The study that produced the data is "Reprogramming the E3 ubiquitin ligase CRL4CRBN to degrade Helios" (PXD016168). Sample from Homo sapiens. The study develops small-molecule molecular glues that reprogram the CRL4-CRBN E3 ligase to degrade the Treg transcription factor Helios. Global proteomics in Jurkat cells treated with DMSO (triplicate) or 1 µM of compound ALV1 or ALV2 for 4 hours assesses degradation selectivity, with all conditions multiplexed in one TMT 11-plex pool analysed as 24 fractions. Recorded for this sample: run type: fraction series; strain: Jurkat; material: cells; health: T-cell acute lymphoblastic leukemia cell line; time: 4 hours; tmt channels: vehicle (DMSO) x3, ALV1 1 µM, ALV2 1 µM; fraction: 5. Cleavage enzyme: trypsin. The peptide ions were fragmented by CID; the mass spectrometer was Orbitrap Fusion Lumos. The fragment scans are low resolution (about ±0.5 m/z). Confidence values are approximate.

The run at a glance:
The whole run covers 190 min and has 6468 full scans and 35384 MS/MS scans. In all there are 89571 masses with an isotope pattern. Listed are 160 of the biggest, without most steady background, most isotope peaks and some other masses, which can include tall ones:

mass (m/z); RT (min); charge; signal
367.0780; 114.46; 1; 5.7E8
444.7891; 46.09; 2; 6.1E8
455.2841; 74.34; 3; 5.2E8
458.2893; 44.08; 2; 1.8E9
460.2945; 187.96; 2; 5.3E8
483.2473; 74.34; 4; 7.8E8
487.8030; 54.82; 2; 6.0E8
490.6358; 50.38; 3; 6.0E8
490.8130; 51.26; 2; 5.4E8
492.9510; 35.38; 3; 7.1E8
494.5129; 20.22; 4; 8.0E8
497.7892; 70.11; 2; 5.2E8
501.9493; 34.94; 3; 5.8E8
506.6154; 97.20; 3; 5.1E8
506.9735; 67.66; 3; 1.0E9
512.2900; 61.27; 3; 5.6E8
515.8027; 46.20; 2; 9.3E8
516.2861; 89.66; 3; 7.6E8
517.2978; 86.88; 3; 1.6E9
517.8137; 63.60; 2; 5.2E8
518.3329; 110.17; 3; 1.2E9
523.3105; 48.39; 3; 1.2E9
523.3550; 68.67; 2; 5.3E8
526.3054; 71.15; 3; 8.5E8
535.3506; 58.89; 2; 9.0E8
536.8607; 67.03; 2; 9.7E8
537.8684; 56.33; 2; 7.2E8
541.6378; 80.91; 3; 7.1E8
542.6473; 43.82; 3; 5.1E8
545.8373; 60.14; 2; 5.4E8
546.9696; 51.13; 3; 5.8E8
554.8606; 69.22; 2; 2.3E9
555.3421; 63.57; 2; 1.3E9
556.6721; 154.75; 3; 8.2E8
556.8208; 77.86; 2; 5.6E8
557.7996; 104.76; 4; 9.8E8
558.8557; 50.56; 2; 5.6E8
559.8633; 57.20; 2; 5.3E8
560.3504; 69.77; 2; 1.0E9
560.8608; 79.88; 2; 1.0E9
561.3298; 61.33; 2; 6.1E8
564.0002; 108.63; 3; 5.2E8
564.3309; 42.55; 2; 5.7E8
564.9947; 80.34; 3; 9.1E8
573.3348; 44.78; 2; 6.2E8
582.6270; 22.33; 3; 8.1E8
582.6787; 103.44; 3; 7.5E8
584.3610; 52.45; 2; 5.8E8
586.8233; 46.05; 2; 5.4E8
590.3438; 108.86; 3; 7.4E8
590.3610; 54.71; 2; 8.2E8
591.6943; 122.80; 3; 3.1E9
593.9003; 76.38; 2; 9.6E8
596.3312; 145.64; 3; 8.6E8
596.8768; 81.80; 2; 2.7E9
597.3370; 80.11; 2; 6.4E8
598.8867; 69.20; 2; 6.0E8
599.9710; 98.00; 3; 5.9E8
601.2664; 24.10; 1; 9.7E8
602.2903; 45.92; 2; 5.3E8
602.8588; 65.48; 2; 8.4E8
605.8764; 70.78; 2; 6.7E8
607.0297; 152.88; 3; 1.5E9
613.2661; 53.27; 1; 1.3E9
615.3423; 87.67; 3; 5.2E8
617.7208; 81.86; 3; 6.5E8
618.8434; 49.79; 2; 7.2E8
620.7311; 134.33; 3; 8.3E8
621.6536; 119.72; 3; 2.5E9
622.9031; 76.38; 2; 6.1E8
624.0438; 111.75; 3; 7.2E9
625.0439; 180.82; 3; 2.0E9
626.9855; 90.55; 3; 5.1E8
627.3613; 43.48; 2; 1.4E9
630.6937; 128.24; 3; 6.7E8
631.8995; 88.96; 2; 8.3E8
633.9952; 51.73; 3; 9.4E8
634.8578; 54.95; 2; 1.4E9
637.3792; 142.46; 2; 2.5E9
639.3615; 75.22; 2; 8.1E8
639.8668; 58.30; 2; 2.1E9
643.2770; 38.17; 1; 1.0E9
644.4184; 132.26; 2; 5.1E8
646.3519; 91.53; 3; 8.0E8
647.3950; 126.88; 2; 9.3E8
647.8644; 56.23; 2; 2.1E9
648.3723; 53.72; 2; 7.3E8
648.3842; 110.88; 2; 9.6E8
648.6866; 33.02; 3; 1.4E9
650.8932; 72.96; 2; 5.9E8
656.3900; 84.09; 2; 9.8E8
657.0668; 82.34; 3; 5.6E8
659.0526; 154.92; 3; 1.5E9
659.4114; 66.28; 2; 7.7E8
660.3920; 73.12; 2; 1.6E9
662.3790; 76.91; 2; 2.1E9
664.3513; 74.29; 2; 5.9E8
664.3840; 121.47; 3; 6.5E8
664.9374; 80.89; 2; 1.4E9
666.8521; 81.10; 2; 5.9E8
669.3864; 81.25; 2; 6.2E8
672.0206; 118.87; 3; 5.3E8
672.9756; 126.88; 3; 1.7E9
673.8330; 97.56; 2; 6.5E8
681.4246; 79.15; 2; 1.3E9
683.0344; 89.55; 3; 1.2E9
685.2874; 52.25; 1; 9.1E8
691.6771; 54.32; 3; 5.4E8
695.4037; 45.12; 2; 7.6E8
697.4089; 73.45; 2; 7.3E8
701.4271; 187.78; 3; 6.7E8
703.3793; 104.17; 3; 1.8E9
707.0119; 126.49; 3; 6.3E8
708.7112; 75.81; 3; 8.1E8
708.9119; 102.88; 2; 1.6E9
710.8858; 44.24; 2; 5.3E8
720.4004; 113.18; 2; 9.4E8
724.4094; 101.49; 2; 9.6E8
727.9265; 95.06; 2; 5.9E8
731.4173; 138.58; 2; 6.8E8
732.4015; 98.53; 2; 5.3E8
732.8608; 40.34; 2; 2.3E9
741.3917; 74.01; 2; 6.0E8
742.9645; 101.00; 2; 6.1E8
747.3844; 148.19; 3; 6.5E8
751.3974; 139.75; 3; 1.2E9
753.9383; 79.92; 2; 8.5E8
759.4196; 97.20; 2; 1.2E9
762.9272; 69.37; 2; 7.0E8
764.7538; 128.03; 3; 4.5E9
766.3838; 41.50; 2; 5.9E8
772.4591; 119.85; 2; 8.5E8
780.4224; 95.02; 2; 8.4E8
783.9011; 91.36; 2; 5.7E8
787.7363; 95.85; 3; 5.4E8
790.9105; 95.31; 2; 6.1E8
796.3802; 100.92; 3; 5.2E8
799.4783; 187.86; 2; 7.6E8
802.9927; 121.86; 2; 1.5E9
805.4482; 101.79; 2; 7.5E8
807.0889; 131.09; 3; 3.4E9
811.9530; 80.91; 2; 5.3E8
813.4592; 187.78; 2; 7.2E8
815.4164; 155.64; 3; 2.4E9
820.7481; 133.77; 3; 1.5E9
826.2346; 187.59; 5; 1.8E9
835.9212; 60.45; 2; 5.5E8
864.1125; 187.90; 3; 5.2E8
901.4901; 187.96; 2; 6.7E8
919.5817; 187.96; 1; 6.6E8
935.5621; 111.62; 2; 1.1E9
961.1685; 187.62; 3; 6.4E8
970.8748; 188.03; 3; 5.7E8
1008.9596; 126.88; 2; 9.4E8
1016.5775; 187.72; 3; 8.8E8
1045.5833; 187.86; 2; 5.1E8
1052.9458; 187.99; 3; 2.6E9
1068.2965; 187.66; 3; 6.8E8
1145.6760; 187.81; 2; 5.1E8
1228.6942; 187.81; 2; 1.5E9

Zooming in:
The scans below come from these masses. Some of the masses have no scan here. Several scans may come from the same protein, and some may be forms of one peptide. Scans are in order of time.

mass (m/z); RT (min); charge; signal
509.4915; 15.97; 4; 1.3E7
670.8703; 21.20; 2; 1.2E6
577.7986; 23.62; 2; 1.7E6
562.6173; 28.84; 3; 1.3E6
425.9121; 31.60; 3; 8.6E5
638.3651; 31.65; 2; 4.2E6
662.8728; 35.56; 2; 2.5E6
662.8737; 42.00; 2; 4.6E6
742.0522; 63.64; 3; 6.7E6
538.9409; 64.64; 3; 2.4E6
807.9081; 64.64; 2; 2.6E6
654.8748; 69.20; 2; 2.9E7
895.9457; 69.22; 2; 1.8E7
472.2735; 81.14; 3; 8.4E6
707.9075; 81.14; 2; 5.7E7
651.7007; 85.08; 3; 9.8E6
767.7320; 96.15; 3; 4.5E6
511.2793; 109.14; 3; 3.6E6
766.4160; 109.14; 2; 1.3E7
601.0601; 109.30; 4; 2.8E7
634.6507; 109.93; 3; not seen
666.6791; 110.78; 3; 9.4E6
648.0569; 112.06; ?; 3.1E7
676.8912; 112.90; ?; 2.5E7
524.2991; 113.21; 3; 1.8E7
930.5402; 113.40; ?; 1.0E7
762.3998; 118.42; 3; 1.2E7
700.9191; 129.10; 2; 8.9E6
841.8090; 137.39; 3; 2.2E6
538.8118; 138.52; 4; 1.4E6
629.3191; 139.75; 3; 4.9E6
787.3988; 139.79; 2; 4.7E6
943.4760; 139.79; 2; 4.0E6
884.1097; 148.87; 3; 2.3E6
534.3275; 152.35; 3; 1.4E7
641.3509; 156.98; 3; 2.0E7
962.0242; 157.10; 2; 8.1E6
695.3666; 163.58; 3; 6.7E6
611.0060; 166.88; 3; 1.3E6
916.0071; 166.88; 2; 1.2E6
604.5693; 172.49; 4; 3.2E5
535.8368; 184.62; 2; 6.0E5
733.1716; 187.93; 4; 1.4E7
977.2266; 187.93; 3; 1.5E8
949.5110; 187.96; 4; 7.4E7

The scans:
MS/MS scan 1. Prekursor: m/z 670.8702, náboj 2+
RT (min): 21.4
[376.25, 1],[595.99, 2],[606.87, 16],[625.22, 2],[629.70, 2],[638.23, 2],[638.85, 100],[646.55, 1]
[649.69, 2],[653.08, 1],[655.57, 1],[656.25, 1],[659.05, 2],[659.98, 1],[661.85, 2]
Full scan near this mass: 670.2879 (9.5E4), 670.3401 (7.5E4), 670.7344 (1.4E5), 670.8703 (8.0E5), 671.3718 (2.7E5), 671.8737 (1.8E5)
Marked peaks: precursor-H2O++ 661.85
Leading candidate: [TMT6plex]-AM[Oxidation]EM[Oxidation]QIK[TMT6plex]
P(correct): 60%
From: Serine/threonine-protein kinase TAO3 (TAOK3, Q9H2K8), if the peptide is right

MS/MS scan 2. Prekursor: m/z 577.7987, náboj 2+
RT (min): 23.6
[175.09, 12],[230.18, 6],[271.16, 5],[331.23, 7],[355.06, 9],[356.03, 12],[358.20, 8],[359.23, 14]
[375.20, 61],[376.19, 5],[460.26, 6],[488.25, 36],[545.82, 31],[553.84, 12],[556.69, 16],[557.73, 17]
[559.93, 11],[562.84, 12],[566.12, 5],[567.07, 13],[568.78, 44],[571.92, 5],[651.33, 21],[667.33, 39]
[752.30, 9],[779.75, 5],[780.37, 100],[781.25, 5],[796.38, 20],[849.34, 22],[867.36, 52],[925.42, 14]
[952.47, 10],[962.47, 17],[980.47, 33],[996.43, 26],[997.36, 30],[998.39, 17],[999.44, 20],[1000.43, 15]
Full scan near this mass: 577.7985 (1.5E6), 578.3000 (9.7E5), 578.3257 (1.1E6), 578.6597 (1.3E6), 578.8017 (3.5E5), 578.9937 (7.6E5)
Marked peaks: y1 175.09 | y2-NH3 271.16 | a1 331.23 | y3-NH3 358.20 | b1 359.23 | y3 375.20 | y3 iso1 376.19 | a2 460.26 | b2 488.25 | precursor-H2O++ 568.78 | b3 651.33 | y5 667.33 | b4 780.37 | b4 iso1 781.25 | y6 796.38 | b5-H2O 849.34 | b5 867.36 | a6 952.47 | b6-H2O 962.47 | b6 980.47
Leading candidate: [TMT6plex]-EEYESLR
P(correct): 99%
From: E3 ubiquitin-protein ligase RNF169 (RNF169, Q8NCN4)

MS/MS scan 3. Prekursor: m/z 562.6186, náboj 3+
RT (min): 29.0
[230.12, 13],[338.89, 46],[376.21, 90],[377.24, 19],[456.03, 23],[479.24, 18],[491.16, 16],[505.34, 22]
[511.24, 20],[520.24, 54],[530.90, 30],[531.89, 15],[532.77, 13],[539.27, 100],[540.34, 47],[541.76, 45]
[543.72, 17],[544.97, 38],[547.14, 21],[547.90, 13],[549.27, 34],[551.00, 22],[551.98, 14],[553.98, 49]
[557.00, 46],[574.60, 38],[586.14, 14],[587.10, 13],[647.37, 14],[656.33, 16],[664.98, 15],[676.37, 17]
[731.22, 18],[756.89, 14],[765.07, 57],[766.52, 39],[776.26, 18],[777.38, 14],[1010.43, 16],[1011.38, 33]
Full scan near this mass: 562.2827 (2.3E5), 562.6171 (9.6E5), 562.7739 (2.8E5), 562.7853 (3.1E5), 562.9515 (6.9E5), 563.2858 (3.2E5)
Marked peaks: y3++ 338.89 | y1 376.21 | y1 iso1 377.24 | y5++ 456.03 | y6-H2O++ 511.24 | y6++ 520.24 | y2 539.27 | y2 iso1 540.34 | b7++ 574.60 | y8++ 664.98 | y3 676.37 | b4 776.26 | b6 1010.43
Leading candidate: [TMT6plex]-QC[Carbamidomethyl]EESFHYK[TMT6plex]
P(correct): 98%
From: Zinc finger protein 507 (ZNF507, Q8TCN5)

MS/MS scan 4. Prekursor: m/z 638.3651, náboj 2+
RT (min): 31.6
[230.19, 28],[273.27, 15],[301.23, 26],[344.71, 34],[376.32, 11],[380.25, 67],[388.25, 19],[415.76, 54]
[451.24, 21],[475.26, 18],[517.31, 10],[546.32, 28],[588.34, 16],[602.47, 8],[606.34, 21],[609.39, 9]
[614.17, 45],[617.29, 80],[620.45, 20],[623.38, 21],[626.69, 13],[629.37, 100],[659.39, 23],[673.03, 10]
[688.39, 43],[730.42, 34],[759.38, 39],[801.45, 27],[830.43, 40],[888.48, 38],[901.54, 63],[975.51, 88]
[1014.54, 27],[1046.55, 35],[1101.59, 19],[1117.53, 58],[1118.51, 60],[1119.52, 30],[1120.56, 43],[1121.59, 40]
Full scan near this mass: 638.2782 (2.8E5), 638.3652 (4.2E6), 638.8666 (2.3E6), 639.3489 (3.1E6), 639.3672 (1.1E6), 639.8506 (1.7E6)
Marked peaks: a1 273.27 | b1 301.23 | b2 388.25 | b3 475.26 | y5 517.31 | b4 546.32 | y6 588.34 | b5 617.29 | precursor-H2O++ 629.37 | y7 659.39 | b6 688.39 | y8 730.42 | b7 759.38 | y9 801.45 | b8 830.43 | y10 888.48 | b9 901.54 | y11 975.51 | b10 1014.54 | b11 1101.59
Leading candidate: [TMT6plex]-ASSAAAAAALSR
P(correct): 99%
From: E3 ubiquitin-protein ligase RNF169 (RNF169, Q8NCN4)

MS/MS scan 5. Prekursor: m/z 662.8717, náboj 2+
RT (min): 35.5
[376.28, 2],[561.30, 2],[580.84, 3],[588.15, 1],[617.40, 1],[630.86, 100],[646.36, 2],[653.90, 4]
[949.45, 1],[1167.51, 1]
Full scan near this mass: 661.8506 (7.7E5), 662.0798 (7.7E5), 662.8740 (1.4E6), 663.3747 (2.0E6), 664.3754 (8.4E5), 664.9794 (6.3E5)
Marked peaks: y1 376.28 | b3 561.30 | y3 617.40 | precursor-H2O++ 653.90 | b6 949.45
Leading candidate: [TMT6plex]-AMEM[Oxidation]QIK[TMT6plex]
P(correct): 75%
Lower-ranked matches: [TMT6plex]-EMAM[Oxidation]LQK[TMT6plex] (confidence 10%)
From: Serine/threonine-protein kinase TAO3 (TAOK3, Q9H2K8), if the peptide is right

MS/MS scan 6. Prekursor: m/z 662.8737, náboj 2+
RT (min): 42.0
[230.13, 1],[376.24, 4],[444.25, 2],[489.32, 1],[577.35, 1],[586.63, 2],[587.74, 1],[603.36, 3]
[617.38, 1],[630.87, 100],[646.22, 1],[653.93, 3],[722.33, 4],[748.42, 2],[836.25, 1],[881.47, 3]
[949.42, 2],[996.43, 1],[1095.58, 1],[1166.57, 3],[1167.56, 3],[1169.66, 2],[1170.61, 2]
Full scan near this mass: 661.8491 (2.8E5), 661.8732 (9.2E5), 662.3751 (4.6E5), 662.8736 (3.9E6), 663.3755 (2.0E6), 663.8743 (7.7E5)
Marked peaks: y1 376.24 | y2 489.32 | y3 617.38 | precursor-H2O++ 653.93 | b6 949.42
Leading candidate: [TMT6plex]-AM[Oxidation]EMQIK[TMT6plex]
P(correct): 90%
From: Serine/threonine-protein kinase TAO3 (TAOK3, Q9H2K8)

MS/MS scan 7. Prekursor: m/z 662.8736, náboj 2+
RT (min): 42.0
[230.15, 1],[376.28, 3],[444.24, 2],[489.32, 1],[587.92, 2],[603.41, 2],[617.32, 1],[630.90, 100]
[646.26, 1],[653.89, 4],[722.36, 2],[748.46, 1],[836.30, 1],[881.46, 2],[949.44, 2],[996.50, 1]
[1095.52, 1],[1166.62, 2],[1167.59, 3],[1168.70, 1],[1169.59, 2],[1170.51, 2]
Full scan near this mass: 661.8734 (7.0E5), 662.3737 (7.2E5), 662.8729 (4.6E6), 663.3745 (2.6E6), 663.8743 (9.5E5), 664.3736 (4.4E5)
Same precursor as scan 6 and at about the same time. Recurring here: that scan's b6, y1 and y2.
Marked peaks: y1 376.28 | y2 489.32 | precursor-H2O++ 653.89 | b5 836.30 | b6 949.44
Leading candidate: [TMT6plex]-AM[Oxidation]EMQIK[TMT6plex]
P(correct): 85%
Lower-ranked matches: [TMT6plex]-AMEM[Oxidation]QIK[TMT6plex] (confidence 5%)
From: Serine/threonine-protein kinase TAO3 (TAOK3, Q9H2K8)

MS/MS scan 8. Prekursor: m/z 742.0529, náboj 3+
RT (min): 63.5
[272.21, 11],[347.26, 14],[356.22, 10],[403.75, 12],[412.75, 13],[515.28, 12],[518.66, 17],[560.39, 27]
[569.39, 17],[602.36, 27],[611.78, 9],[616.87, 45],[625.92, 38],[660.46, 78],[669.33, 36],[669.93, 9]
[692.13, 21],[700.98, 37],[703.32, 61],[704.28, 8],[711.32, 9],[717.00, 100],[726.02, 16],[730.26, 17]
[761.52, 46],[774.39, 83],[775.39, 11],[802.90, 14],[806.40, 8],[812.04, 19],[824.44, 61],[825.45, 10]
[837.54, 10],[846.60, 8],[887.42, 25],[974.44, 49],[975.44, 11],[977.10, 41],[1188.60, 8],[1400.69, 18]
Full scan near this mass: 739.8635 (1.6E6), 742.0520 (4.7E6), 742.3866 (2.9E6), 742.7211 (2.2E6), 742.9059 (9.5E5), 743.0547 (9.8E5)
Marked peaks: y2 272.21 | b4++ 356.22 | b5++ 412.75 | y4 515.28 | b7++ 518.66 | b8++ 569.39 | y5 602.36 | b9-H2O++ or y17-H2O+++ 616.87 | b9++ 625.92 | b10-H2O++ 660.46 | b10++ 669.33 | y13++ 700.98 | y6 703.32 | y6 iso1 704.28 | b4 711.32 | b11-H2O++ 717.00 | b11++ 726.02 | b12++ 761.52 | y7 774.39 | y7 iso1 775.39 | b13-H2O++ 802.90 | b5-H2O 806.40 | b13++ 812.04 | b5 824.44 | b5 iso1 825.45 | b14-H2O++ 846.60 | y8 887.42 | y9 974.44 | y9 iso1 975.44 | b16++ 977.10 | y11 1188.60 | y13 1400.69
Leading candidate: [TMT6plex]-EQHSLPDTLSIATSNEPR
P(correct): 99%
From: Zinc finger protein 507 (ZNF507, Q8TCN5)

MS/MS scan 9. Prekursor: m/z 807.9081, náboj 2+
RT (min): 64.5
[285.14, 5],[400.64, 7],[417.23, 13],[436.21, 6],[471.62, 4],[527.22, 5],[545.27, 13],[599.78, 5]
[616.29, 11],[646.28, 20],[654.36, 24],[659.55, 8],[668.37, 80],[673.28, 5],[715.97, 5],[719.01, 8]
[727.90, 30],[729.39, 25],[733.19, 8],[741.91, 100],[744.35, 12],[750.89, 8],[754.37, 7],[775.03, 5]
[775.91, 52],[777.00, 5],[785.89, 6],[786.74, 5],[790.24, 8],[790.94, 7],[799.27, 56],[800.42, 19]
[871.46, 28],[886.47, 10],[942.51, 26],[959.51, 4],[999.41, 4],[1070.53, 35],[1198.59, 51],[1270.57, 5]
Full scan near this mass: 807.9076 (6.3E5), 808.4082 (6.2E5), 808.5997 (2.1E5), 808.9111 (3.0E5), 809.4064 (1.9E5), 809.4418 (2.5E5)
Marked peaks: y3 417.23 | y4 or b3 545.27 | b4 616.29 | b11++ 668.37 | y5 673.28 | b5 729.39 | b12++ 741.91 | y6 744.35 | precursor-H2O++ 799.27 | b7 871.46 | y8 886.47 | b8 942.51 | y9 999.41 | y10 1070.53 | b10 1198.59 | y12 1270.57
Leading candidate: [TMT6plex]-DAEALAAAQQHFN
P(correct): 99%
From: Structural maintenance of chromosomes protein 2 (SMC2, O95347)

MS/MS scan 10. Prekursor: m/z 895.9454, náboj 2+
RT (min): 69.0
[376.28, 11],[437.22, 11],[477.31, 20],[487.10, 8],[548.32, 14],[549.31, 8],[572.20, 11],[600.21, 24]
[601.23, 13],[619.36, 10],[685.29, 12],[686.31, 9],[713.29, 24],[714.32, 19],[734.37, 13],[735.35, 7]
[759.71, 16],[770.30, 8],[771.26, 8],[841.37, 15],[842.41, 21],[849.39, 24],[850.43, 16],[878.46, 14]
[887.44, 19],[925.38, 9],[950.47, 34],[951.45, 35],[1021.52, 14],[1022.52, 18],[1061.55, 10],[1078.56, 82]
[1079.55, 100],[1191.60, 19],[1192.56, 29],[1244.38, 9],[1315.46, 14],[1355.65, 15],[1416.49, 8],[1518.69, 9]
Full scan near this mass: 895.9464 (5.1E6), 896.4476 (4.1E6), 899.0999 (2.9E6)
Marked peaks: y1 376.28 | b3 437.22 | y2 477.31 | y3 548.32 | a4 572.20 | b4 600.21 | y4 619.36 | a5 685.29 | b5 713.29 | y5 734.37 | y5 iso1 735.35 | b6 770.30 | b7 841.37 | y6 849.39 | y6 iso1 850.43 | y7 950.47 | y8 1021.52 | y9-NH3 1061.55 | y9 1078.56 | y10 1191.60
Leading candidate: LC[Carbamidomethyl]YYIGATDDAATK[TMT6plex]
P(correct): 99%
From: Mesencephalic astrocyte-derived neurotrophic factor (MANF, P55145)

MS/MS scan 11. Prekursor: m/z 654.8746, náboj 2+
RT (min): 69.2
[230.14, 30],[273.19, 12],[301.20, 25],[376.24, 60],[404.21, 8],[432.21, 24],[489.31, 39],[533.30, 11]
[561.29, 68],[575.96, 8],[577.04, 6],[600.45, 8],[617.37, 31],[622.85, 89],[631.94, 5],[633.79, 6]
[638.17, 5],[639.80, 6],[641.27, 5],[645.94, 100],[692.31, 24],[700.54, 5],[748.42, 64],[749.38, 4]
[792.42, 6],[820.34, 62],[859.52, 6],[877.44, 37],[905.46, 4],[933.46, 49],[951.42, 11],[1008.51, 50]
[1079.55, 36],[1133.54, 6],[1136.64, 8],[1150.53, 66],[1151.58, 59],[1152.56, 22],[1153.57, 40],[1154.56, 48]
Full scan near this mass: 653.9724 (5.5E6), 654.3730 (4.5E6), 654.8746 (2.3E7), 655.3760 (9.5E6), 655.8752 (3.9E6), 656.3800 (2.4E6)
Compared with scan 7, this peptide measures about 16.00 Da lighter. The peaks in common include scan 7's y1 and y2. Moved by the same mass: that scan's b5 to 820.34, b6 to 933.46.
Marked peaks: a1 273.19 | b1 301.20 | y1 376.24 | a2 404.21 | b2 432.21 | y2 489.31 | a3 533.30 | b3 561.29 | y3-NH3 600.45 | y3 617.37 | precursor-H2O++ 645.94 | b4 692.31 | y4 748.42 | y4 iso1 749.38 | a5 792.42 | b5 820.34 | y5-H2O 859.52 | y5 877.44 | a6 905.46 | b6 933.46 | y6 1008.51
Leading candidate: [TMT6plex]-AMEMQIK[TMT6plex]
P(correct): 99%
From: Serine/threonine-protein kinase TAO3 (TAOK3, Q9H2K8)

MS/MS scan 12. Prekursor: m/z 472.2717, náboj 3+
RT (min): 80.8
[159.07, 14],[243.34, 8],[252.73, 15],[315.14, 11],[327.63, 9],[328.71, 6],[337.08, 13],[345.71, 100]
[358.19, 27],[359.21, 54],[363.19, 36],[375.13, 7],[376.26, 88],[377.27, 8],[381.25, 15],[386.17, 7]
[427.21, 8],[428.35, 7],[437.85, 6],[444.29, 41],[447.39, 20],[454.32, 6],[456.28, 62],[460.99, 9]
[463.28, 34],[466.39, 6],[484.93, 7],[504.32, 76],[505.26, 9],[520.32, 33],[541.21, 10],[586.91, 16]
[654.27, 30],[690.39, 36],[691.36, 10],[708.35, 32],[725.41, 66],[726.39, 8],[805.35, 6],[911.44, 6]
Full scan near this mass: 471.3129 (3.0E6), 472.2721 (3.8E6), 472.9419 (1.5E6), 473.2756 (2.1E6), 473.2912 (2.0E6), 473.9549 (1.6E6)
Marked peaks: imm(W) 159.07 | y2++ 252.73 | b6++ 327.63 | y3++ 345.71 | y1-H2O 358.19 | y1-NH3 359.21 | b7++ 363.19 | y1 376.26 | y1 iso1 377.27 | y4++ 381.25 | b4 427.21 | y5++ 437.85 | b8-H2O++ 447.39 | b8++ 456.28 | precursor-H2O+++ 466.39 | y2 504.32 | y2 iso1 505.26 | b9++ 520.32 | b5 541.21 | y8++ 586.91 | b6 654.27 | y3 690.39 | y3 iso1 691.36 | b7 725.41 | b7 iso1 726.39 | b8 911.44
Leading candidate: NQALNIAWQK[TMT6plex]
P(correct): 99%
From: Structural maintenance of chromosomes protein 2 (SMC2, O95347)

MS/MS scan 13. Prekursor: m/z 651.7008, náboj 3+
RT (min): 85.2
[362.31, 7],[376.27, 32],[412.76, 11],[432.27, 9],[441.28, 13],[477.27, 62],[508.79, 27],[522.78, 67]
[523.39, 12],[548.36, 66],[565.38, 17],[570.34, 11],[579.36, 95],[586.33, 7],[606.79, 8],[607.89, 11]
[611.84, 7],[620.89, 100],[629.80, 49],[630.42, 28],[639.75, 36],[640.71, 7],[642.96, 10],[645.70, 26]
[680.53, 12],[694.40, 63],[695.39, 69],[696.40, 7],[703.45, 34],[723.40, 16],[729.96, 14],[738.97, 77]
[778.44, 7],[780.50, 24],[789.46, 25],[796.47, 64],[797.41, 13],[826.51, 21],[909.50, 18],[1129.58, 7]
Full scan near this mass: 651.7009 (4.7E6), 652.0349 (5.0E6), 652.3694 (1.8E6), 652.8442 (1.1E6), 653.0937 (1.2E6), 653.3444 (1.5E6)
Marked peaks: b5++ 362.31 | y1 376.27 | b6++ 412.76 | b7-H2O++ 432.27 | b7++ 441.28 | y2 477.27 | y12+++ 508.79 | b8++ 522.78 | y3 548.36 | y8++ 565.38 | b9-H2O++ 570.34 | b9++ 579.36 | b4 586.33 | y9-H2O++ 606.79 | b10-H2O++ 620.89 | b10++ 629.80 | precursor-H2O+++ 645.70 | b11-H2O++ 694.40 | y4 695.39 | y4 iso1 696.40 | b11++ 703.45 | b5 723.40 | b12-H2O++ 729.96 | b12++ 738.97 | y5-H2O 778.44 | b13-H2O++ 780.50 | y5 796.47 | y5 iso1 797.41 | y6 909.50 | y8 1129.58
Leading candidate: [TMT6plex]-EAVGHTGYLTFATK[TMT6plex]
P(correct): 99%
From: tRNA (adenine(58)-N(1))-methyltransferase catalytic subunit TRMT61A (TRMT61A, Q96FX7)

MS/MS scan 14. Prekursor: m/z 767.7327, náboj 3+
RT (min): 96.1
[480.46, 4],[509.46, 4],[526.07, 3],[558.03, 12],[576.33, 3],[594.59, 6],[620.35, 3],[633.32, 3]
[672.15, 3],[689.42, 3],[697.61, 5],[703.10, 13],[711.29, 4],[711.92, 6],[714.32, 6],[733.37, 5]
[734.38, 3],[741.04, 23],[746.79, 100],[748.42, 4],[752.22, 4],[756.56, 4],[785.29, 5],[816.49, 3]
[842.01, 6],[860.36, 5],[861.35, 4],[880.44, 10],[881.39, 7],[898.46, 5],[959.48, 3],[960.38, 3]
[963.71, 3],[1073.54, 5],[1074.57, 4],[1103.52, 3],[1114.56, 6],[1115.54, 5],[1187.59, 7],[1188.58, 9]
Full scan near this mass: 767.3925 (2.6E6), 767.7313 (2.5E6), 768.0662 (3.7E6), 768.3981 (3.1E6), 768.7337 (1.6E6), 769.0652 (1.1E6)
Marked peaks: y9++ 558.03 | b3 576.33 | y5 620.35 | b4 633.32 | b11-NH3++ 703.10 | y6 733.37 | b6 860.36 | y7 880.44 | b7 959.48 | b8 1073.54 | b8 iso1 1074.57 | y9 1114.56 | y9 iso1 1115.54 | b9 1187.59
Leading candidate: [TMT6plex]-C[Carbamidomethyl]SVGLNVNNPHFLIM[Oxidation]QGR
P(correct): 99%
From: Structural maintenance of chromosomes protein 2 (SMC2, O95347)

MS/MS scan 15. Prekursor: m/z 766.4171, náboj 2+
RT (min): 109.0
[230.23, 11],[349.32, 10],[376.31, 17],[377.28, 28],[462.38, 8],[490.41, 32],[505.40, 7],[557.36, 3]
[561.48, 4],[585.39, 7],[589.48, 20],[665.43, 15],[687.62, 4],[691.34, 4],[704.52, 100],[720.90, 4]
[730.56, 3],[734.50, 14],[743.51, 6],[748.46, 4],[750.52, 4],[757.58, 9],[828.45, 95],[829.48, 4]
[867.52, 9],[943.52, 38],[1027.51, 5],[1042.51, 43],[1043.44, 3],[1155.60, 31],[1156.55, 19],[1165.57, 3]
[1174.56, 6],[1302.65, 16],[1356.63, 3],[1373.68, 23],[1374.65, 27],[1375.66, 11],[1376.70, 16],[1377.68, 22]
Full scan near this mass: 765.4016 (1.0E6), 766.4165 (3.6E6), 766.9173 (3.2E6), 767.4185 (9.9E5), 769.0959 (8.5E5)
Marked peaks: a1 349.32 | y1 376.31 | b1 377.28 | a2 462.38 | b2 490.41 | y2 505.40 | a3 561.48 | b3 589.48 | y3 665.43 | b4 704.52 | precursor-H2O++ 757.58 | y4 828.45 | y4 iso1 829.48 | b5 867.52 | y5 943.52 | b6 1027.51 | y6 1042.51 | y6 iso1 1043.44 | y7 1155.60
Leading candidate: [TMT6plex]-FIVDYC[Carbamidomethyl]EK[TMT6plex]
P(correct): 99%
From: KIF-binding protein (KIFBP, Q96EK5)

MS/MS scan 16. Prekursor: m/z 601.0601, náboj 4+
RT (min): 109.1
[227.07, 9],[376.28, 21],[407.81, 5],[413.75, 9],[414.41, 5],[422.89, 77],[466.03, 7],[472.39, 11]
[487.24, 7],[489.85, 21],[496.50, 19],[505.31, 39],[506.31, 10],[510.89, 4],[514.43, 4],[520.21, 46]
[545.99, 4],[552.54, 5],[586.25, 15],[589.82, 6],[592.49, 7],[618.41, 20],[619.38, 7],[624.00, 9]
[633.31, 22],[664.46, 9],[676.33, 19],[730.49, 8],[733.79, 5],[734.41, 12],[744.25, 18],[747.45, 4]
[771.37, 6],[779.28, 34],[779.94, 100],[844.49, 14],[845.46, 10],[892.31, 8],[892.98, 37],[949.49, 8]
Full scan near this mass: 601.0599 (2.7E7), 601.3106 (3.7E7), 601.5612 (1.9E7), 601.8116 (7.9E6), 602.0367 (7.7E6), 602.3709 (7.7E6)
Marked peaks: y1 376.28 | b4++ 407.81 | y5++ 422.89 | b5++ 472.39 | b9+++ 496.50 | y2 505.31 | y2 iso1 506.31 | b10+++ 520.21 | b6++ 545.99 | b7-H2O++ 586.25 | y3 618.41 | y3 iso1 619.38 | b13+++ 633.31 | b9++ 744.25 | y4 747.45 | b10++ 779.28 | y5 844.49 | y5 iso1 845.46 | b12++ 892.31
Leading candidate: [TMT6plex]-FWNHEFVHC[Carbamidomethyl]APEIEK[TMT6plex]
P(correct): 99%
From: CCR4-NOT transcription complex subunit 1 (CNOT1, A5YKK6)

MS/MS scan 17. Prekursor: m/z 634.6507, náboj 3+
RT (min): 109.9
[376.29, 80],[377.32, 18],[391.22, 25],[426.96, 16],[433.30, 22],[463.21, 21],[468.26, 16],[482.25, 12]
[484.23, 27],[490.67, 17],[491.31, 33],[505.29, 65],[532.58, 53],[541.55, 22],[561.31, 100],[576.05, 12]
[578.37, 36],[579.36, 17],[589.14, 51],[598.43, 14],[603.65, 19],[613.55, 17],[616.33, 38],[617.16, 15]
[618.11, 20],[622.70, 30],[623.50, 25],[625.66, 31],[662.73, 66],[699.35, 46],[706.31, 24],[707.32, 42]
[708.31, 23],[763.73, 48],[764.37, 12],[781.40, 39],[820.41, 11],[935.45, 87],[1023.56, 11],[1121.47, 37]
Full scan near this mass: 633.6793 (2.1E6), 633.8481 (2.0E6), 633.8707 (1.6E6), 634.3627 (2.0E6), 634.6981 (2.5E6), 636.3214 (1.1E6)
Marked peaks: y1 376.29 | y1 iso1 377.32 | y4++ 391.22 | a2 463.21 | b6++ 468.26 | y5++ 484.23 | b2 491.31 | y2 505.29 | b7++ 561.31 | y7++ 598.43 | b9++ 699.35 | y9++ 706.31 | b4 707.32 | b4 iso1 708.31 | b10++ or y10++ 763.73 | y4 781.40 | b6 935.45 | b7 1121.47
Leading candidate: [TMT6plex]-M[Oxidation]NESDIWFEEK[TMT6plex]
P(correct): 98%
From: Sorting nexin-1 (SNX1, Q13596)

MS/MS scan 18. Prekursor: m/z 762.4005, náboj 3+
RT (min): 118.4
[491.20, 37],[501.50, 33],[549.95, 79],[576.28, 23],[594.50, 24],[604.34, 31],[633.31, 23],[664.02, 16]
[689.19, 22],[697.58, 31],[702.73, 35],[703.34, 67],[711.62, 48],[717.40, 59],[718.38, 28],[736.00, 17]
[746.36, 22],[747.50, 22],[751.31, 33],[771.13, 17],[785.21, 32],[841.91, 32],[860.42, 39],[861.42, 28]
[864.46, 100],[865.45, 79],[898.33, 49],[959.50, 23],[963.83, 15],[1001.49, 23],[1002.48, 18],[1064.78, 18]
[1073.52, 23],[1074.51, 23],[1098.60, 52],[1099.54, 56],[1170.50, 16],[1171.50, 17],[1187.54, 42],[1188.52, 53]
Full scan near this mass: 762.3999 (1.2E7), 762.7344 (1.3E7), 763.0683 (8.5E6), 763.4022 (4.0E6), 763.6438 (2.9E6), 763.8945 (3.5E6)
Against scan 14, this peptide measures about 16.00 Da lighter. The peaks in common include that scan's b3, b4, b6, b7, b8 and b9. Shifted by that mass, divided by the ion's charge: scan 14's y5 to 604.34, y6 to 717.40, y7 to 864.46, y9 to 1098.60, y9++ to 549.95.
Marked peaks: y4 491.20 | y8++ 501.50 | y9++ 549.95 | b3 576.28 | b9++ 594.50 | y5 604.34 | b4 633.31 | y11++ 664.02 | b11++ 711.62 | y6 717.40 | y6 iso1 718.38 | b5 746.36 | b12++ 785.21 | b13++ 841.91 | b6 860.42 | b6 iso1 861.42 | y7 864.46 | b14++ 898.33 | b7 959.50 | b15++ 963.83 | y8 1001.49 | y8 iso1 1002.48 | b8 1073.52 | y9 1098.60 | b9 1187.54
Leading candidate: [TMT6plex]-C[Carbamidomethyl]SVGLNVNNPHFLIMQGR
P(correct): 99%
From: Structural maintenance of chromosomes protein 2 (SMC2, O95347)

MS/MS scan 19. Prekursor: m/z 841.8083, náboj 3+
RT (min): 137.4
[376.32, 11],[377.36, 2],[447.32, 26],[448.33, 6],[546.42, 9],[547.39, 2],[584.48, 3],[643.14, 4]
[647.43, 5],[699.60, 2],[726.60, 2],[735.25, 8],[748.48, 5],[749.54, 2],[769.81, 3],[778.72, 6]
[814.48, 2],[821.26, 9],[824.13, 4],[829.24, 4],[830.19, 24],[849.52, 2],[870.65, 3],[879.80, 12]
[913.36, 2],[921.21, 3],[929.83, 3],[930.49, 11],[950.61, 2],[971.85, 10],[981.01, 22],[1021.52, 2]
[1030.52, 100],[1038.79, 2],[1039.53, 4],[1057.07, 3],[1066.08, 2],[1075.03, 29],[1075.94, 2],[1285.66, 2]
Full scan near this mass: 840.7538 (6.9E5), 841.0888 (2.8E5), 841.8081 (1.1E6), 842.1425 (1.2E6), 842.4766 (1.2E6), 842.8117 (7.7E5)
Marked peaks: y1 376.32 | y1 iso1 377.36 | y2 447.32 | y2 iso1 448.33 | y3 546.42 | y3 iso1 547.39 | b10-H2O++ 584.48 | b11++ 643.14 | y4 647.43 | y12++ or b13-H2O++ 735.25 | y5 748.48 | b16-H2O++ 879.80 | y7 950.61 | y17++ 971.85 | b18-H2O++ or b18-NH3++ 981.01 | b19-H2O++ 1030.52 | b19++ 1039.53 | b20++ 1075.03
Leading candidate: [TMT6plex]-APLAGQVSTMVTTSTTTTVAK[TMT6plex]
P(correct): 99%
From: CCR4-NOT transcription complex subunit 1 (CNOT1, A5YKK6)

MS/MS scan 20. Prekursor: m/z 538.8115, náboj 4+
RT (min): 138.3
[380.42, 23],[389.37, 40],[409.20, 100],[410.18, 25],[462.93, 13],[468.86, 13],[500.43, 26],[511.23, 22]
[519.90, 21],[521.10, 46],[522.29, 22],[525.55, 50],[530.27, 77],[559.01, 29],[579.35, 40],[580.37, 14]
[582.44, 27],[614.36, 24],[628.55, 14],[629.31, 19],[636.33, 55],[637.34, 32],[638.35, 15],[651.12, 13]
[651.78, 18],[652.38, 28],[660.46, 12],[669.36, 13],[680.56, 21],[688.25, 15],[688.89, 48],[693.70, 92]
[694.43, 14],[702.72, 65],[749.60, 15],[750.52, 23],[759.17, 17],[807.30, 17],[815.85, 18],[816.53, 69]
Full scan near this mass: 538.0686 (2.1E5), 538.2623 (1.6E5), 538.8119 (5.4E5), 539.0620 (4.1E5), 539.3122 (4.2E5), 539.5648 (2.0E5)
Marked peaks: b5++ 389.37 | y3 409.20 | y3 iso1 410.18 | y13+++ 525.55 | b8++ 559.01 | b3 579.35 | b3 iso1 580.37 | y5 636.33 | b9++ 651.78 | y11++ 688.25 | b10++ 702.72 | b11++ 759.17 | b12++ 815.85
Leading candidate: [TMT6plex]-VLHPTPELWTLNLPHR
P(correct): 99%
From: tRNA (adenine(58)-N(1))-methyltransferase catalytic subunit TRMT61A (TRMT61A, Q96FX7)

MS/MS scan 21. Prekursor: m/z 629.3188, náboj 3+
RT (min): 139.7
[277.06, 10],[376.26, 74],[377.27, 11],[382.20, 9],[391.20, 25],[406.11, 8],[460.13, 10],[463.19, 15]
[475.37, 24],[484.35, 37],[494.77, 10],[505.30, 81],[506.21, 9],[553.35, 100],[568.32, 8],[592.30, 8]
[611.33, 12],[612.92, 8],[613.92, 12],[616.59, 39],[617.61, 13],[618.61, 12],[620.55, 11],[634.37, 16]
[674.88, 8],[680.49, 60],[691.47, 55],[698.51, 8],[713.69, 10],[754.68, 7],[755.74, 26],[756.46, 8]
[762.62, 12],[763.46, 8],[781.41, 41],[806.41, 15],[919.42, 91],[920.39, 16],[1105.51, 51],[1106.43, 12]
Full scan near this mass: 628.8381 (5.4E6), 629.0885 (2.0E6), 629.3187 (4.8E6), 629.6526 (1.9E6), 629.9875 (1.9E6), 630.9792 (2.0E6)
Relative to scan 17, this peptide measures about 16.00 Da lighter. Shared peaks include that scan's y1, y2, y4, y4++ and y5++. Shifted by that mass, divided by the ion's charge: that scan's b6 to 919.42, b6++ to 460.13, b7 to 1105.51, b7++ to 553.35, b9++ to 691.47.
Marked peaks: y1 376.26 | y1 iso1 377.27 | y4++ 391.20 | b6++ 460.13 | b2 or y5-H2O++ 475.37 | y5++ 484.35 | y2 505.30 | y2 iso1 506.21 | b7++ 553.35 | y3 634.37 | b9++ 691.47 | b10++ 755.74 | y4 781.41 | b5 806.41 | b6 919.42 | b6 iso1 920.39 | b7 1105.51 | b7 iso1 1106.43
Leading candidate: [TMT6plex]-MNESDIWFEEK[TMT6plex]
P(correct): 99%
From: Sorting nexin-1 (SNX1, Q13596)

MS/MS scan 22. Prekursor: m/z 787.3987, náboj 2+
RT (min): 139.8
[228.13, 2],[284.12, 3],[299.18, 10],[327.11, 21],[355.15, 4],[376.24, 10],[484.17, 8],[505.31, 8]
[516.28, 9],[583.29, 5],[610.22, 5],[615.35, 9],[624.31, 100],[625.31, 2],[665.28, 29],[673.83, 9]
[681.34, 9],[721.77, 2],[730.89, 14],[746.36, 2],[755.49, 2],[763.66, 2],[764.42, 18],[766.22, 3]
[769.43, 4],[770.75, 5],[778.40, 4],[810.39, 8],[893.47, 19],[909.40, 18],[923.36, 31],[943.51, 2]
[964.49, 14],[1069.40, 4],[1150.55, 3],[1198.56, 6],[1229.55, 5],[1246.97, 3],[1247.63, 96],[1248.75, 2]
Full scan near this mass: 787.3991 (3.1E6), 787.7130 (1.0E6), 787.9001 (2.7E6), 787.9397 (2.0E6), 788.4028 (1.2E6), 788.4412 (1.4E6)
Marked peaks: b2 228.13 | a3 299.18 | b3 327.11 | y1 376.24 | y2 505.31 | b5 610.22 | y8-H2O++ 615.35 | y8++ 624.31 | y3 665.28 | y9++ 673.83 | b6 681.34 | y10++ 730.89 | y4-H2O 746.36 | y4 764.42 | precursor-H2O++ 778.40 | b7 810.39 | y5 893.47 | b8 909.40 | y6 964.49 | b9 1069.40 | y7 1150.55 | b10 1198.56 | y8-H2O 1229.55 | y8 1247.63 | y8 iso1 1248.75
Leading candidate: [Acetyl]-ANVPWAEVC[Carbamidomethyl]EK[TMT6plex]
P(correct): 99%
From: KIF-binding protein (KIFBP, Q96EK5)

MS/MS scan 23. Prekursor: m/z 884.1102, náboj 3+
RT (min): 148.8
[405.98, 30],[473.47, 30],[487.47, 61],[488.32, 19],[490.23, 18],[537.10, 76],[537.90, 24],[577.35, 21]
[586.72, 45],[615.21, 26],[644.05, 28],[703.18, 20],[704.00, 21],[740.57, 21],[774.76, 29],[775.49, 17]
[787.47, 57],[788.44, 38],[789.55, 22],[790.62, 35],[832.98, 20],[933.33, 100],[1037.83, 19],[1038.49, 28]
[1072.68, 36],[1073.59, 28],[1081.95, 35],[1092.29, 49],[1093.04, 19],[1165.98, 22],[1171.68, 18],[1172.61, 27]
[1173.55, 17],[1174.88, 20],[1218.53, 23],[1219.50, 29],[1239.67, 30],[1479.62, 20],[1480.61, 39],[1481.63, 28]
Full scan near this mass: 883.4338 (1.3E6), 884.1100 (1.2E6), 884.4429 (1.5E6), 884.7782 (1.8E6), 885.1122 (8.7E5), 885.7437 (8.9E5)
Marked peaks: b5++ 405.98 | b6++ 487.47 | y4 490.23 | b7++ or b3 537.10 | y5 577.35 | b8++ 586.72 | b9++ 615.21 | y14++ 740.57 | b12++ 774.76 | y7 787.47 | y7 iso1 788.44 | b17++ 1037.83 | b7 1072.68 | b7 iso1 1073.59 | b8 1171.68 | y11 1218.53 | y14 1479.62
Leading candidate: [TMT6plex]-LHGC[Carbamidomethyl]LYVVGGFDDNSPLSSVER
P(correct): 99%
From: Kelch-like protein 8 (KLHL8, Q9P2G9)

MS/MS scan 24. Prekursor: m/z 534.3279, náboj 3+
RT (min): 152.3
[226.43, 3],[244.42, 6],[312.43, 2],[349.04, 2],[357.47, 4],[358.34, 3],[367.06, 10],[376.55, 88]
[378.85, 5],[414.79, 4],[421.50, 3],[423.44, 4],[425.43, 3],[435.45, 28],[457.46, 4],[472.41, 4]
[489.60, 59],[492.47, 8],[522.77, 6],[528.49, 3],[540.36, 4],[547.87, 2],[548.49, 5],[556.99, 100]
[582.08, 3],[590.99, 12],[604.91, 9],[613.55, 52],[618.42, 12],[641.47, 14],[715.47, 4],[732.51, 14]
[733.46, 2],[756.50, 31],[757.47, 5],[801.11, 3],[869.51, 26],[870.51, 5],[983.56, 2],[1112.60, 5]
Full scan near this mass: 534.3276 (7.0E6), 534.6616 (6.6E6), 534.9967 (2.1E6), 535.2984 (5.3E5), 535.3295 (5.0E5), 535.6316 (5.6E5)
Marked peaks: y4++ 367.06 | y1 376.55 | b5++ 378.85 | y5++ 423.44 | b6++ 435.45 | b2 457.46 | y2 489.60 | b7++ 492.47 | b8-H2O++ 547.87 | b8++ 556.99 | b9++ 613.55 | y3 618.42 | b4 641.47 | y4-NH3 715.47 | y4 732.51 | y4 iso1 733.46 | b5 756.50 | b5 iso1 757.47 | b6 869.51 | b6 iso1 870.51 | b7 983.56 | b8 1112.60
Leading candidate: [TMT6plex]-NLALDINELK[TMT6plex]
P(correct): 99%
From: CCR4-NOT transcription complex subunit 1 (CNOT1, A5YKK6)

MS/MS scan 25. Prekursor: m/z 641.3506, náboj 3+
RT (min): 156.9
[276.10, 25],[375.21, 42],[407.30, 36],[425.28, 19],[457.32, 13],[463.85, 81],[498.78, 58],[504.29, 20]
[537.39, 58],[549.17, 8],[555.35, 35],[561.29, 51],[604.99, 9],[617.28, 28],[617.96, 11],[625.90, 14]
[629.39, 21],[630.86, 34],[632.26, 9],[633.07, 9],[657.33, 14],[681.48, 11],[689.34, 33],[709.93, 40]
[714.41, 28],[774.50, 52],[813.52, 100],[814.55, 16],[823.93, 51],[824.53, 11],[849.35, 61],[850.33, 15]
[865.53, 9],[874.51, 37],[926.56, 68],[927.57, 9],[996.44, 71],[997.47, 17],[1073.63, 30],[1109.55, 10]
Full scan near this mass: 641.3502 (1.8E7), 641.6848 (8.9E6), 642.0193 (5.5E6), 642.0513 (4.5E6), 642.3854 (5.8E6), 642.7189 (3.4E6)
Marked peaks: y2 276.10 | y3 375.21 | y7++ 425.28 | b2 457.32 | b7++ 463.85 | y8++ 498.78 | y4 504.29 | b8++ 537.39 | y9++ 555.35 | y5 561.29 | y10++ 604.99 | b9++ 617.28 | a4 629.39 | b4 657.33 | y6 689.34 | b11++ 709.93 | b5 714.41 | b12++ 774.50 | b6 813.52 | b6 iso1 814.55 | b13++ 823.93 | y7 849.35 | y7 iso1 850.33 | b14-H2O++ 865.53 | b14++ 874.51 | b7 926.56 | b7 iso1 927.57 | y8 996.44 | y8 iso1 997.47 | b8 1073.63 | y9 1109.55
Leading candidate: [TMT6plex]-VQSLGVLFC[Carbamidomethyl]QGEVTR
P(correct): 99%
From: FAD-dependent oxidoreductase domain-containing protein 1 (FOXRED1, Q96CU9)

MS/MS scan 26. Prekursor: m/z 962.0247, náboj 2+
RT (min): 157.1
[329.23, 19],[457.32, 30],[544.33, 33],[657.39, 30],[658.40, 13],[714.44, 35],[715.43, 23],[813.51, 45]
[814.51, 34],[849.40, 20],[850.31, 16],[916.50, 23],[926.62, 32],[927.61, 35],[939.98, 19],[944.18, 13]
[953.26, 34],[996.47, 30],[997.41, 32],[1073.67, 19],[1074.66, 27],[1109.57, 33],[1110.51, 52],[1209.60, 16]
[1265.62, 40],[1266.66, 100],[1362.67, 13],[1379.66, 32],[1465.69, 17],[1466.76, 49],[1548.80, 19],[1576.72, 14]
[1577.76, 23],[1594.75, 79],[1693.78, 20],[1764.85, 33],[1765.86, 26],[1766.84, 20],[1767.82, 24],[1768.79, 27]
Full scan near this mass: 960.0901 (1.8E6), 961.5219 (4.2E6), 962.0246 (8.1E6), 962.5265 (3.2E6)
Against scan 25, the neutral mass is about 1.00 Da heavier. The peaks in common include that scan's b2, b4, b5, b6, b7 and b8.
Marked peaks: b1 329.23 | b2 457.32 | b3 544.33 | b4 657.39 | b4 iso1 658.40 | b5 714.44 | b6 813.51 | b7 926.62 | precursor-H2O++ 953.26 | y8 997.41 | b8 1073.67 | y9 1110.51 | y10 1209.60 | y11 1266.66 | b10 or y12-NH3 1362.67 | y12 1379.66 | y13 1466.76 | b12 1548.80 | y14-H2O 1576.72 | y14-NH3 1577.76 | y14 1594.75
Leading candidate: [TMT6plex]-VQSLGVLFC[Carbamidomethyl]Q[Deamidated]GEVTR
P(correct): 80%
Lower-ranked matches: [TMT6plex]-VQSLGVLFC[Carbamidomethyl]QGEVTR isolated at M+1 (confidence 10%)
From: FAD-dependent oxidoreductase domain-containing protein 1 (FOXRED1, Q96CU9)

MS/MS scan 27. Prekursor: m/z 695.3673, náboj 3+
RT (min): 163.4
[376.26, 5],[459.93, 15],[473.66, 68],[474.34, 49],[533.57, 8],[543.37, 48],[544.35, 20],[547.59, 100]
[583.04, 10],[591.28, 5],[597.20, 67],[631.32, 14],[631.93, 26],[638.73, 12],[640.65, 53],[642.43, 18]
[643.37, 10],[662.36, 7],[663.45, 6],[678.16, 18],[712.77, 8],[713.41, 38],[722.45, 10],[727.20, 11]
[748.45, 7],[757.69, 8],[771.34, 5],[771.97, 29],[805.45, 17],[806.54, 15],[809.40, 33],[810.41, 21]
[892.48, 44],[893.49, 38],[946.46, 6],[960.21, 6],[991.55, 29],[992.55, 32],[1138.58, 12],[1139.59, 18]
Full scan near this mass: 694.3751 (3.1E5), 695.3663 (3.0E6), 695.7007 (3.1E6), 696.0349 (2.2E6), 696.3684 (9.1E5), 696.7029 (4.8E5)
Marked peaks: b6++ 473.66 | y5 543.37 | y5 iso1 544.35 | b7++ 547.59 | b3 591.28 | b8++ 597.20 | b9-H2O++ 631.32 | y11++ 638.73 | b9++ 640.65 | y6 642.43 | y6 iso1 643.37 | b4 662.36 | b10-H2O++ 712.77 | b11++ 771.34 | y7 805.45 | b5 809.40 | b5 iso1 810.41 | y8 892.48 | b6 946.46 | y9 991.55 | y10 1138.58
Leading candidate: [TMT6plex]-TMEAFHFVSYVPITGR
P(correct): 99%
From: Ubiquitin carboxyl-terminal hydrolase BAP1 (BAP1, Q92560)

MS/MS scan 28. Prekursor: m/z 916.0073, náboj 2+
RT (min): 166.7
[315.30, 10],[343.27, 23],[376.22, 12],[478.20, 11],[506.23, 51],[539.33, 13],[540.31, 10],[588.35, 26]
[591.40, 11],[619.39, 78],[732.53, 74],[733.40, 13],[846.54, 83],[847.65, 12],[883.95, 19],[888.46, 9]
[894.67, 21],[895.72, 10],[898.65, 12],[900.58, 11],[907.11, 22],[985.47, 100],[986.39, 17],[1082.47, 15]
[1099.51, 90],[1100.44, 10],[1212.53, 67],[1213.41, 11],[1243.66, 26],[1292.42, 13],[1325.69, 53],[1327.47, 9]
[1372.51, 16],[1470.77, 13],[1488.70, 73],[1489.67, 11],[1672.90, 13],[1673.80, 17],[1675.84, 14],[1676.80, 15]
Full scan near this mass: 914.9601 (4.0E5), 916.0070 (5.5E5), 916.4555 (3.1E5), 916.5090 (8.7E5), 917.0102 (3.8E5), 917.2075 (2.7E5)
Marked peaks: a1 315.30 | b1 343.27 | a2 478.20 | b2 506.23 | y4 588.35 | a3 591.40 | b3 619.39 | b4 732.53 | b4 iso1 733.40 | b5 846.54 | b5 iso1 847.65 | y7 888.46 | precursor-H2O++ 907.11 | y8 985.47 | y8 iso1 986.39 | y9-NH3 1082.47 | y9 1099.51 | y9 iso1 1100.44 | y10 1212.53 | y10 iso1 1213.41 | b9 1243.66 | y11 1325.69 | b11 1470.77 | y12 1488.70 | y12 iso1 1489.67
Leading candidate: [TMT6plex]-LYLINPNGEVQWR
P(correct): 99%
From: E3 ubiquitin-protein ligase TRIM56 (TRIM56, Q9BRZ2)

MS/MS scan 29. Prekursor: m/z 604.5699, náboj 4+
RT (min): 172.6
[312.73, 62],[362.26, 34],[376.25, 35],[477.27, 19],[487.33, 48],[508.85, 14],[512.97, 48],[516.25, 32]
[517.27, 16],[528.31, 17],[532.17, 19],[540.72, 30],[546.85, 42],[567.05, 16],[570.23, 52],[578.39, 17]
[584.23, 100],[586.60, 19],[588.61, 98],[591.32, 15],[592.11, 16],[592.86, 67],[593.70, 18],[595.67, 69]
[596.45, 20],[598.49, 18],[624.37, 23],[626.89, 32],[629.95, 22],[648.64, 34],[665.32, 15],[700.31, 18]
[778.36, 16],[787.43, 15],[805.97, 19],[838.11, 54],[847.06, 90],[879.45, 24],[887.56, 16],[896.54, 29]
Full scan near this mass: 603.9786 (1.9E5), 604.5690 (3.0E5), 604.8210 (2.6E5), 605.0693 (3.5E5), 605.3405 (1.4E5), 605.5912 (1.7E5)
Marked peaks: b4++ 312.73 | b5++ 362.26 | b7++ 477.27 | b3 487.33 | y8++ 508.85 | b8++ or b12+++ 512.97 | b13+++ 546.85 | b9++ 570.23 | b4 624.37 | b10++ 626.89 | y10-H2O++ 629.95 | y5 665.32 | b11++ 700.31 | y6 778.36 | y14++ 847.06 | y7 879.45 | y15-H2O++ 887.56 | y15++ 896.54
Leading candidate: [TMT6plex]-SVAHVTEADLFHTIETLM[Oxidation]R
P(correct): 99%
From: CCR4-NOT transcription complex subunit 1 (CNOT1, A5YKK6)

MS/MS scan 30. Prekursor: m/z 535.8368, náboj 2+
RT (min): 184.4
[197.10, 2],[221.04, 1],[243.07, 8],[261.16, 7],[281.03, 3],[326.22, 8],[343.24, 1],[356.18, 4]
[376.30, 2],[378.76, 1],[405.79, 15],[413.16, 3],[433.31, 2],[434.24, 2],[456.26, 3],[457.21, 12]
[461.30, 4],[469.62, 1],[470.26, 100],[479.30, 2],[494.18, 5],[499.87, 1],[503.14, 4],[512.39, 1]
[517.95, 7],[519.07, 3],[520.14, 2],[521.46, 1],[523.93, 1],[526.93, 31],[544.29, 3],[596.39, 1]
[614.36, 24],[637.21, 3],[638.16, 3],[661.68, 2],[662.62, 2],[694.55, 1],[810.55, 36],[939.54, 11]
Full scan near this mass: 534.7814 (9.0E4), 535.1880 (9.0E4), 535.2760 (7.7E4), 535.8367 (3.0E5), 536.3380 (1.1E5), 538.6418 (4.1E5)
Marked peaks: y2-H2O 243.07 | y2 261.16 | b2 456.26 | y4 457.21 | precursor-H2O++ 526.93 | y5 544.29 | b4-H2O 596.39 | b4 614.36 | b6 810.55 | b7 939.54
Leading candidate: [TMT6plex]-ILASPVEL
P(correct): 99%
From: UDP-glucose:glycoprotein glucosyltransferase 1 (UGGT1, Q9NYU2)

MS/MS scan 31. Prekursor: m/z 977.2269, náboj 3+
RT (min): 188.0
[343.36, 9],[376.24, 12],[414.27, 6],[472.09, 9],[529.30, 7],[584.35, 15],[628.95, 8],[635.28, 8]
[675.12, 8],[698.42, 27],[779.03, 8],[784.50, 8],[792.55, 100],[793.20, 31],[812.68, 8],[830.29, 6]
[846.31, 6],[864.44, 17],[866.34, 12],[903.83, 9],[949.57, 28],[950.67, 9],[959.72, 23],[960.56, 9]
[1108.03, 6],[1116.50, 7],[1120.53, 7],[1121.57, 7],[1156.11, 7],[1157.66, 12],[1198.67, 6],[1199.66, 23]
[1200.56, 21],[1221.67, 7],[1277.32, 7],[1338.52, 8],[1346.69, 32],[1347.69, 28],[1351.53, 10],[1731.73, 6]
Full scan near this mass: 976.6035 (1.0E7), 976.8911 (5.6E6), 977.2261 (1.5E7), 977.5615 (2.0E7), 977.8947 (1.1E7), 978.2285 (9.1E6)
Marked peaks: y1 376.24 | b7++ 529.30 | y3-H2O or b3-H2O 584.35 | y4-NH3 or b4-NH3 698.42 | b12++ 792.55 | b5 830.29 | b13++ 866.34 | y8 1199.66 | y8 iso1 1200.56 | y20++ 1277.32 | y9 1346.69 | y9 iso1 1347.69
Leading candidate: [TMT6plex]-FQPLDQVVVDNVFPNC[Carbamidomethyl]ILLLK[TMT6plex]
P(correct): 90%
From: Ribonuclease H2 subunit B (RNASEH2B, Q5TBB1)

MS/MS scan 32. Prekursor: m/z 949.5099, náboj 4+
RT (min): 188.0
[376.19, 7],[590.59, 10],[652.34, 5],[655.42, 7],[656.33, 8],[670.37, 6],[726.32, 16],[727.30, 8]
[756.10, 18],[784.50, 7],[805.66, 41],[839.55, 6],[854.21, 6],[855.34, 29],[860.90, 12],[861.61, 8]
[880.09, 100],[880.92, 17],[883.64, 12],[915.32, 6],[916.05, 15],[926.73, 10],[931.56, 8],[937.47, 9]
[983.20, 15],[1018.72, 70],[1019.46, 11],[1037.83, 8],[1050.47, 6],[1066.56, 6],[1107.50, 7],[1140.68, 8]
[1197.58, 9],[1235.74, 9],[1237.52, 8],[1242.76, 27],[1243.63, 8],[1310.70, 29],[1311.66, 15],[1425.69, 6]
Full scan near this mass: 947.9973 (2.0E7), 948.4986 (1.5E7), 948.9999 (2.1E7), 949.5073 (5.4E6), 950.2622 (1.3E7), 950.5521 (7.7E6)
Marked peaks: y1 376.19 | y3 652.34 | b15++ 860.90 | y14++ 880.09 | y15++ 915.32 | b16++ 926.73 | y6 937.47 | b17++ 983.20 | b18++ 1018.72 | y17++ 1037.83 | y7 1050.47 | b8-H2O 1066.56 | b9 1197.58 | y22++ 1242.76 | b10 1310.70 | b10 iso1 1311.66
Leading candidate: [TMT6plex]-DFGSIFSTLLPGANAMLAPPEGQTVLDGLEFK[TMT6plex] isolated at M+1
P(correct): 90%
From: Structural maintenance of chromosomes protein 2 (SMC2, O95347)

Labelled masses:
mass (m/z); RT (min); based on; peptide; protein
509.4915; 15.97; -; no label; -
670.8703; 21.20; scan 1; [TMT6plex]-AM[Oxidation]EM[Oxidation]QIK[TMT6plex] (uncertain); TAOK3, if the peptide is right
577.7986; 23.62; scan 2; [TMT6plex]-EEYESLR; RNF169
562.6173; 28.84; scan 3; [TMT6plex]-QC[Carbamidomethyl]EESFHYK[TMT6plex]; ZNF507
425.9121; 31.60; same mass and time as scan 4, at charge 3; [TMT6plex]-ASSAAAAAALSR; RNF169
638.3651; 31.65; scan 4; [TMT6plex]-ASSAAAAAALSR; RNF169
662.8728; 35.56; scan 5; [TMT6plex]-AMEM[Oxidation]QIK[TMT6plex] (uncertain); TAOK3, if the peptide is right
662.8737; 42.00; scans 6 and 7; [TMT6plex]-AM[Oxidation]EMQIK[TMT6plex]; TAOK3
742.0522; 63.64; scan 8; [TMT6plex]-EQHSLPDTLSIATSNEPR; ZNF507
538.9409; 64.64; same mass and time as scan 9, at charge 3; [TMT6plex]-DAEALAAAQQHFN; SMC2
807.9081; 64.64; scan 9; [TMT6plex]-DAEALAAAQQHFN; SMC2
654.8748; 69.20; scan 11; [TMT6plex]-AMEMQIK[TMT6plex]; TAOK3
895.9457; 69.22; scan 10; LC[Carbamidomethyl]YYIGATDDAATK[TMT6plex]; MANF
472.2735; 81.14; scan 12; NQALNIAWQK[TMT6plex]; SMC2
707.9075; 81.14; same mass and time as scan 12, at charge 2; NQALNIAWQK[TMT6plex]; SMC2
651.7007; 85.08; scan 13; [TMT6plex]-EAVGHTGYLTFATK[TMT6plex]; TRMT61A
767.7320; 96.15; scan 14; [TMT6plex]-C[Carbamidomethyl]SVGLNVNNPHFLIM[Oxidation]QGR; SMC2
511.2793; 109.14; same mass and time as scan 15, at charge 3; [TMT6plex]-FIVDYC[Carbamidomethyl]EK[TMT6plex]; KIFBP
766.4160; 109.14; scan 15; [TMT6plex]-FIVDYC[Carbamidomethyl]EK[TMT6plex]; KIFBP
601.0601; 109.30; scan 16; [TMT6plex]-FWNHEFVHC[Carbamidomethyl]APEIEK[TMT6plex]; CNOT1
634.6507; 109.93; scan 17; [TMT6plex]-M[Oxidation]NESDIWFEEK[TMT6plex]; SNX1
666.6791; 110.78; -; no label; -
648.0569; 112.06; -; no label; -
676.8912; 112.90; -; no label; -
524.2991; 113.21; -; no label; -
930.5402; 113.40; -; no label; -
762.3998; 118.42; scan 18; [TMT6plex]-C[Carbamidomethyl]SVGLNVNNPHFLIMQGR; SMC2
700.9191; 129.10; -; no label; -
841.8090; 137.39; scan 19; [TMT6plex]-APLAGQVSTMVTTSTTTTVAK[TMT6plex]; CNOT1
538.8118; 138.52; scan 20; [TMT6plex]-VLHPTPELWTLNLPHR; TRMT61A
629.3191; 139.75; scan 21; [TMT6plex]-MNESDIWFEEK[TMT6plex]; SNX1
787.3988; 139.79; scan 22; [Acetyl]-ANVPWAEVC[Carbamidomethyl]EK[TMT6plex]; KIFBP
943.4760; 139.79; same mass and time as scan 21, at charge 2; [TMT6plex]-MNESDIWFEEK[TMT6plex]; SNX1
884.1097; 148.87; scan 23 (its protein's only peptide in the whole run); [TMT6plex]-LHGC[Carbamidomethyl]LYVVGGFDDNSPLSSVER; KLHL8 (rests on one peptide)
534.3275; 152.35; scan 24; [TMT6plex]-NLALDINELK[TMT6plex]; CNOT1
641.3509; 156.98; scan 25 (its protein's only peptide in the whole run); [TMT6plex]-VQSLGVLFC[Carbamidomethyl]QGEVTR; FOXRED1 (rests on one peptide)
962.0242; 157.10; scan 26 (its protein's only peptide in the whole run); [TMT6plex]-VQSLGVLFC[Carbamidomethyl]Q[Deamidated]GEVTR (uncertain); FOXRED1 (rests on one peptide)
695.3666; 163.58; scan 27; [TMT6plex]-TMEAFHFVSYVPITGR; BAP1
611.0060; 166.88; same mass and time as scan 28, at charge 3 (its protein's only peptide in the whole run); [TMT6plex]-LYLINPNGEVQWR; TRIM56 (rests on one peptide)
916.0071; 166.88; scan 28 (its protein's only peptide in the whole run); [TMT6plex]-LYLINPNGEVQWR; TRIM56 (rests on one peptide)
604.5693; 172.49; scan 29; [TMT6plex]-SVAHVTEADLFHTIETLM[Oxidation]R; CNOT1
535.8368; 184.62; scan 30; [TMT6plex]-ILASPVEL; UGGT1
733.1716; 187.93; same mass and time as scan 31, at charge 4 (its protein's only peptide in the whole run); [TMT6plex]-FQPLDQVVVDNVFPNC[Carbamidomethyl]ILLLK[TMT6plex]; RNASEH2B (rests on one peptide)
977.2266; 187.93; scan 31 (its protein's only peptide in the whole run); [TMT6plex]-FQPLDQVVVDNVFPNC[Carbamidomethyl]ILLLK[TMT6plex]; RNASEH2B (rests on one peptide)
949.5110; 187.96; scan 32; [TMT6plex]-DFGSIFSTLLPGANAMLAPPEGQTVLDGLEFK[TMT6plex] isolated at M+1; SMC2

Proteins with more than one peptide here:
- Scans 2 and 4: 2 peptides of E3 ubiquitin-protein ligase RNF169 (RNF169, Q8NCN4). These scans cover residues 10-21 and 185-191 of its 708 residues.
- Scans 3 and 8: 2 peptides of Zinc finger protein 507 (ZNF507, Q8TCN5). These scans cover residues 701-709 and 718-735 of its 953 residues.
- Scans 9, 12, 14, 18 and 32: 4 peptides of Structural maintenance of chromosomes protein 2 (SMC2, O95347). These scans cover residues 132-149, 369-381, 1027-1036 and 1040-1071 of its 1197 residues.
- Scans 13 and 20: 2 peptides of tRNA (adenine(58)-N(1))-methyltransferase catalytic subunit TRMT61A (TRMT61A, Q96FX7). These scans cover residues 68-83 and 273-286 of its 289 residues.
- Scans 15 and 22: 2 peptides of KIF-binding protein (KIFBP, Q96EK5). These scans cover residues 2-12 and 578-585 of its 621 residues.
- Scans 16, 19, 24 and 29: 4 peptides of CCR4-NOT transcription complex subunit 1 (CNOT1, A5YKK6). These scans cover residues 1030-1050, 1289-1298, 1775-1793 and 2337-2351 of its 2376 residues.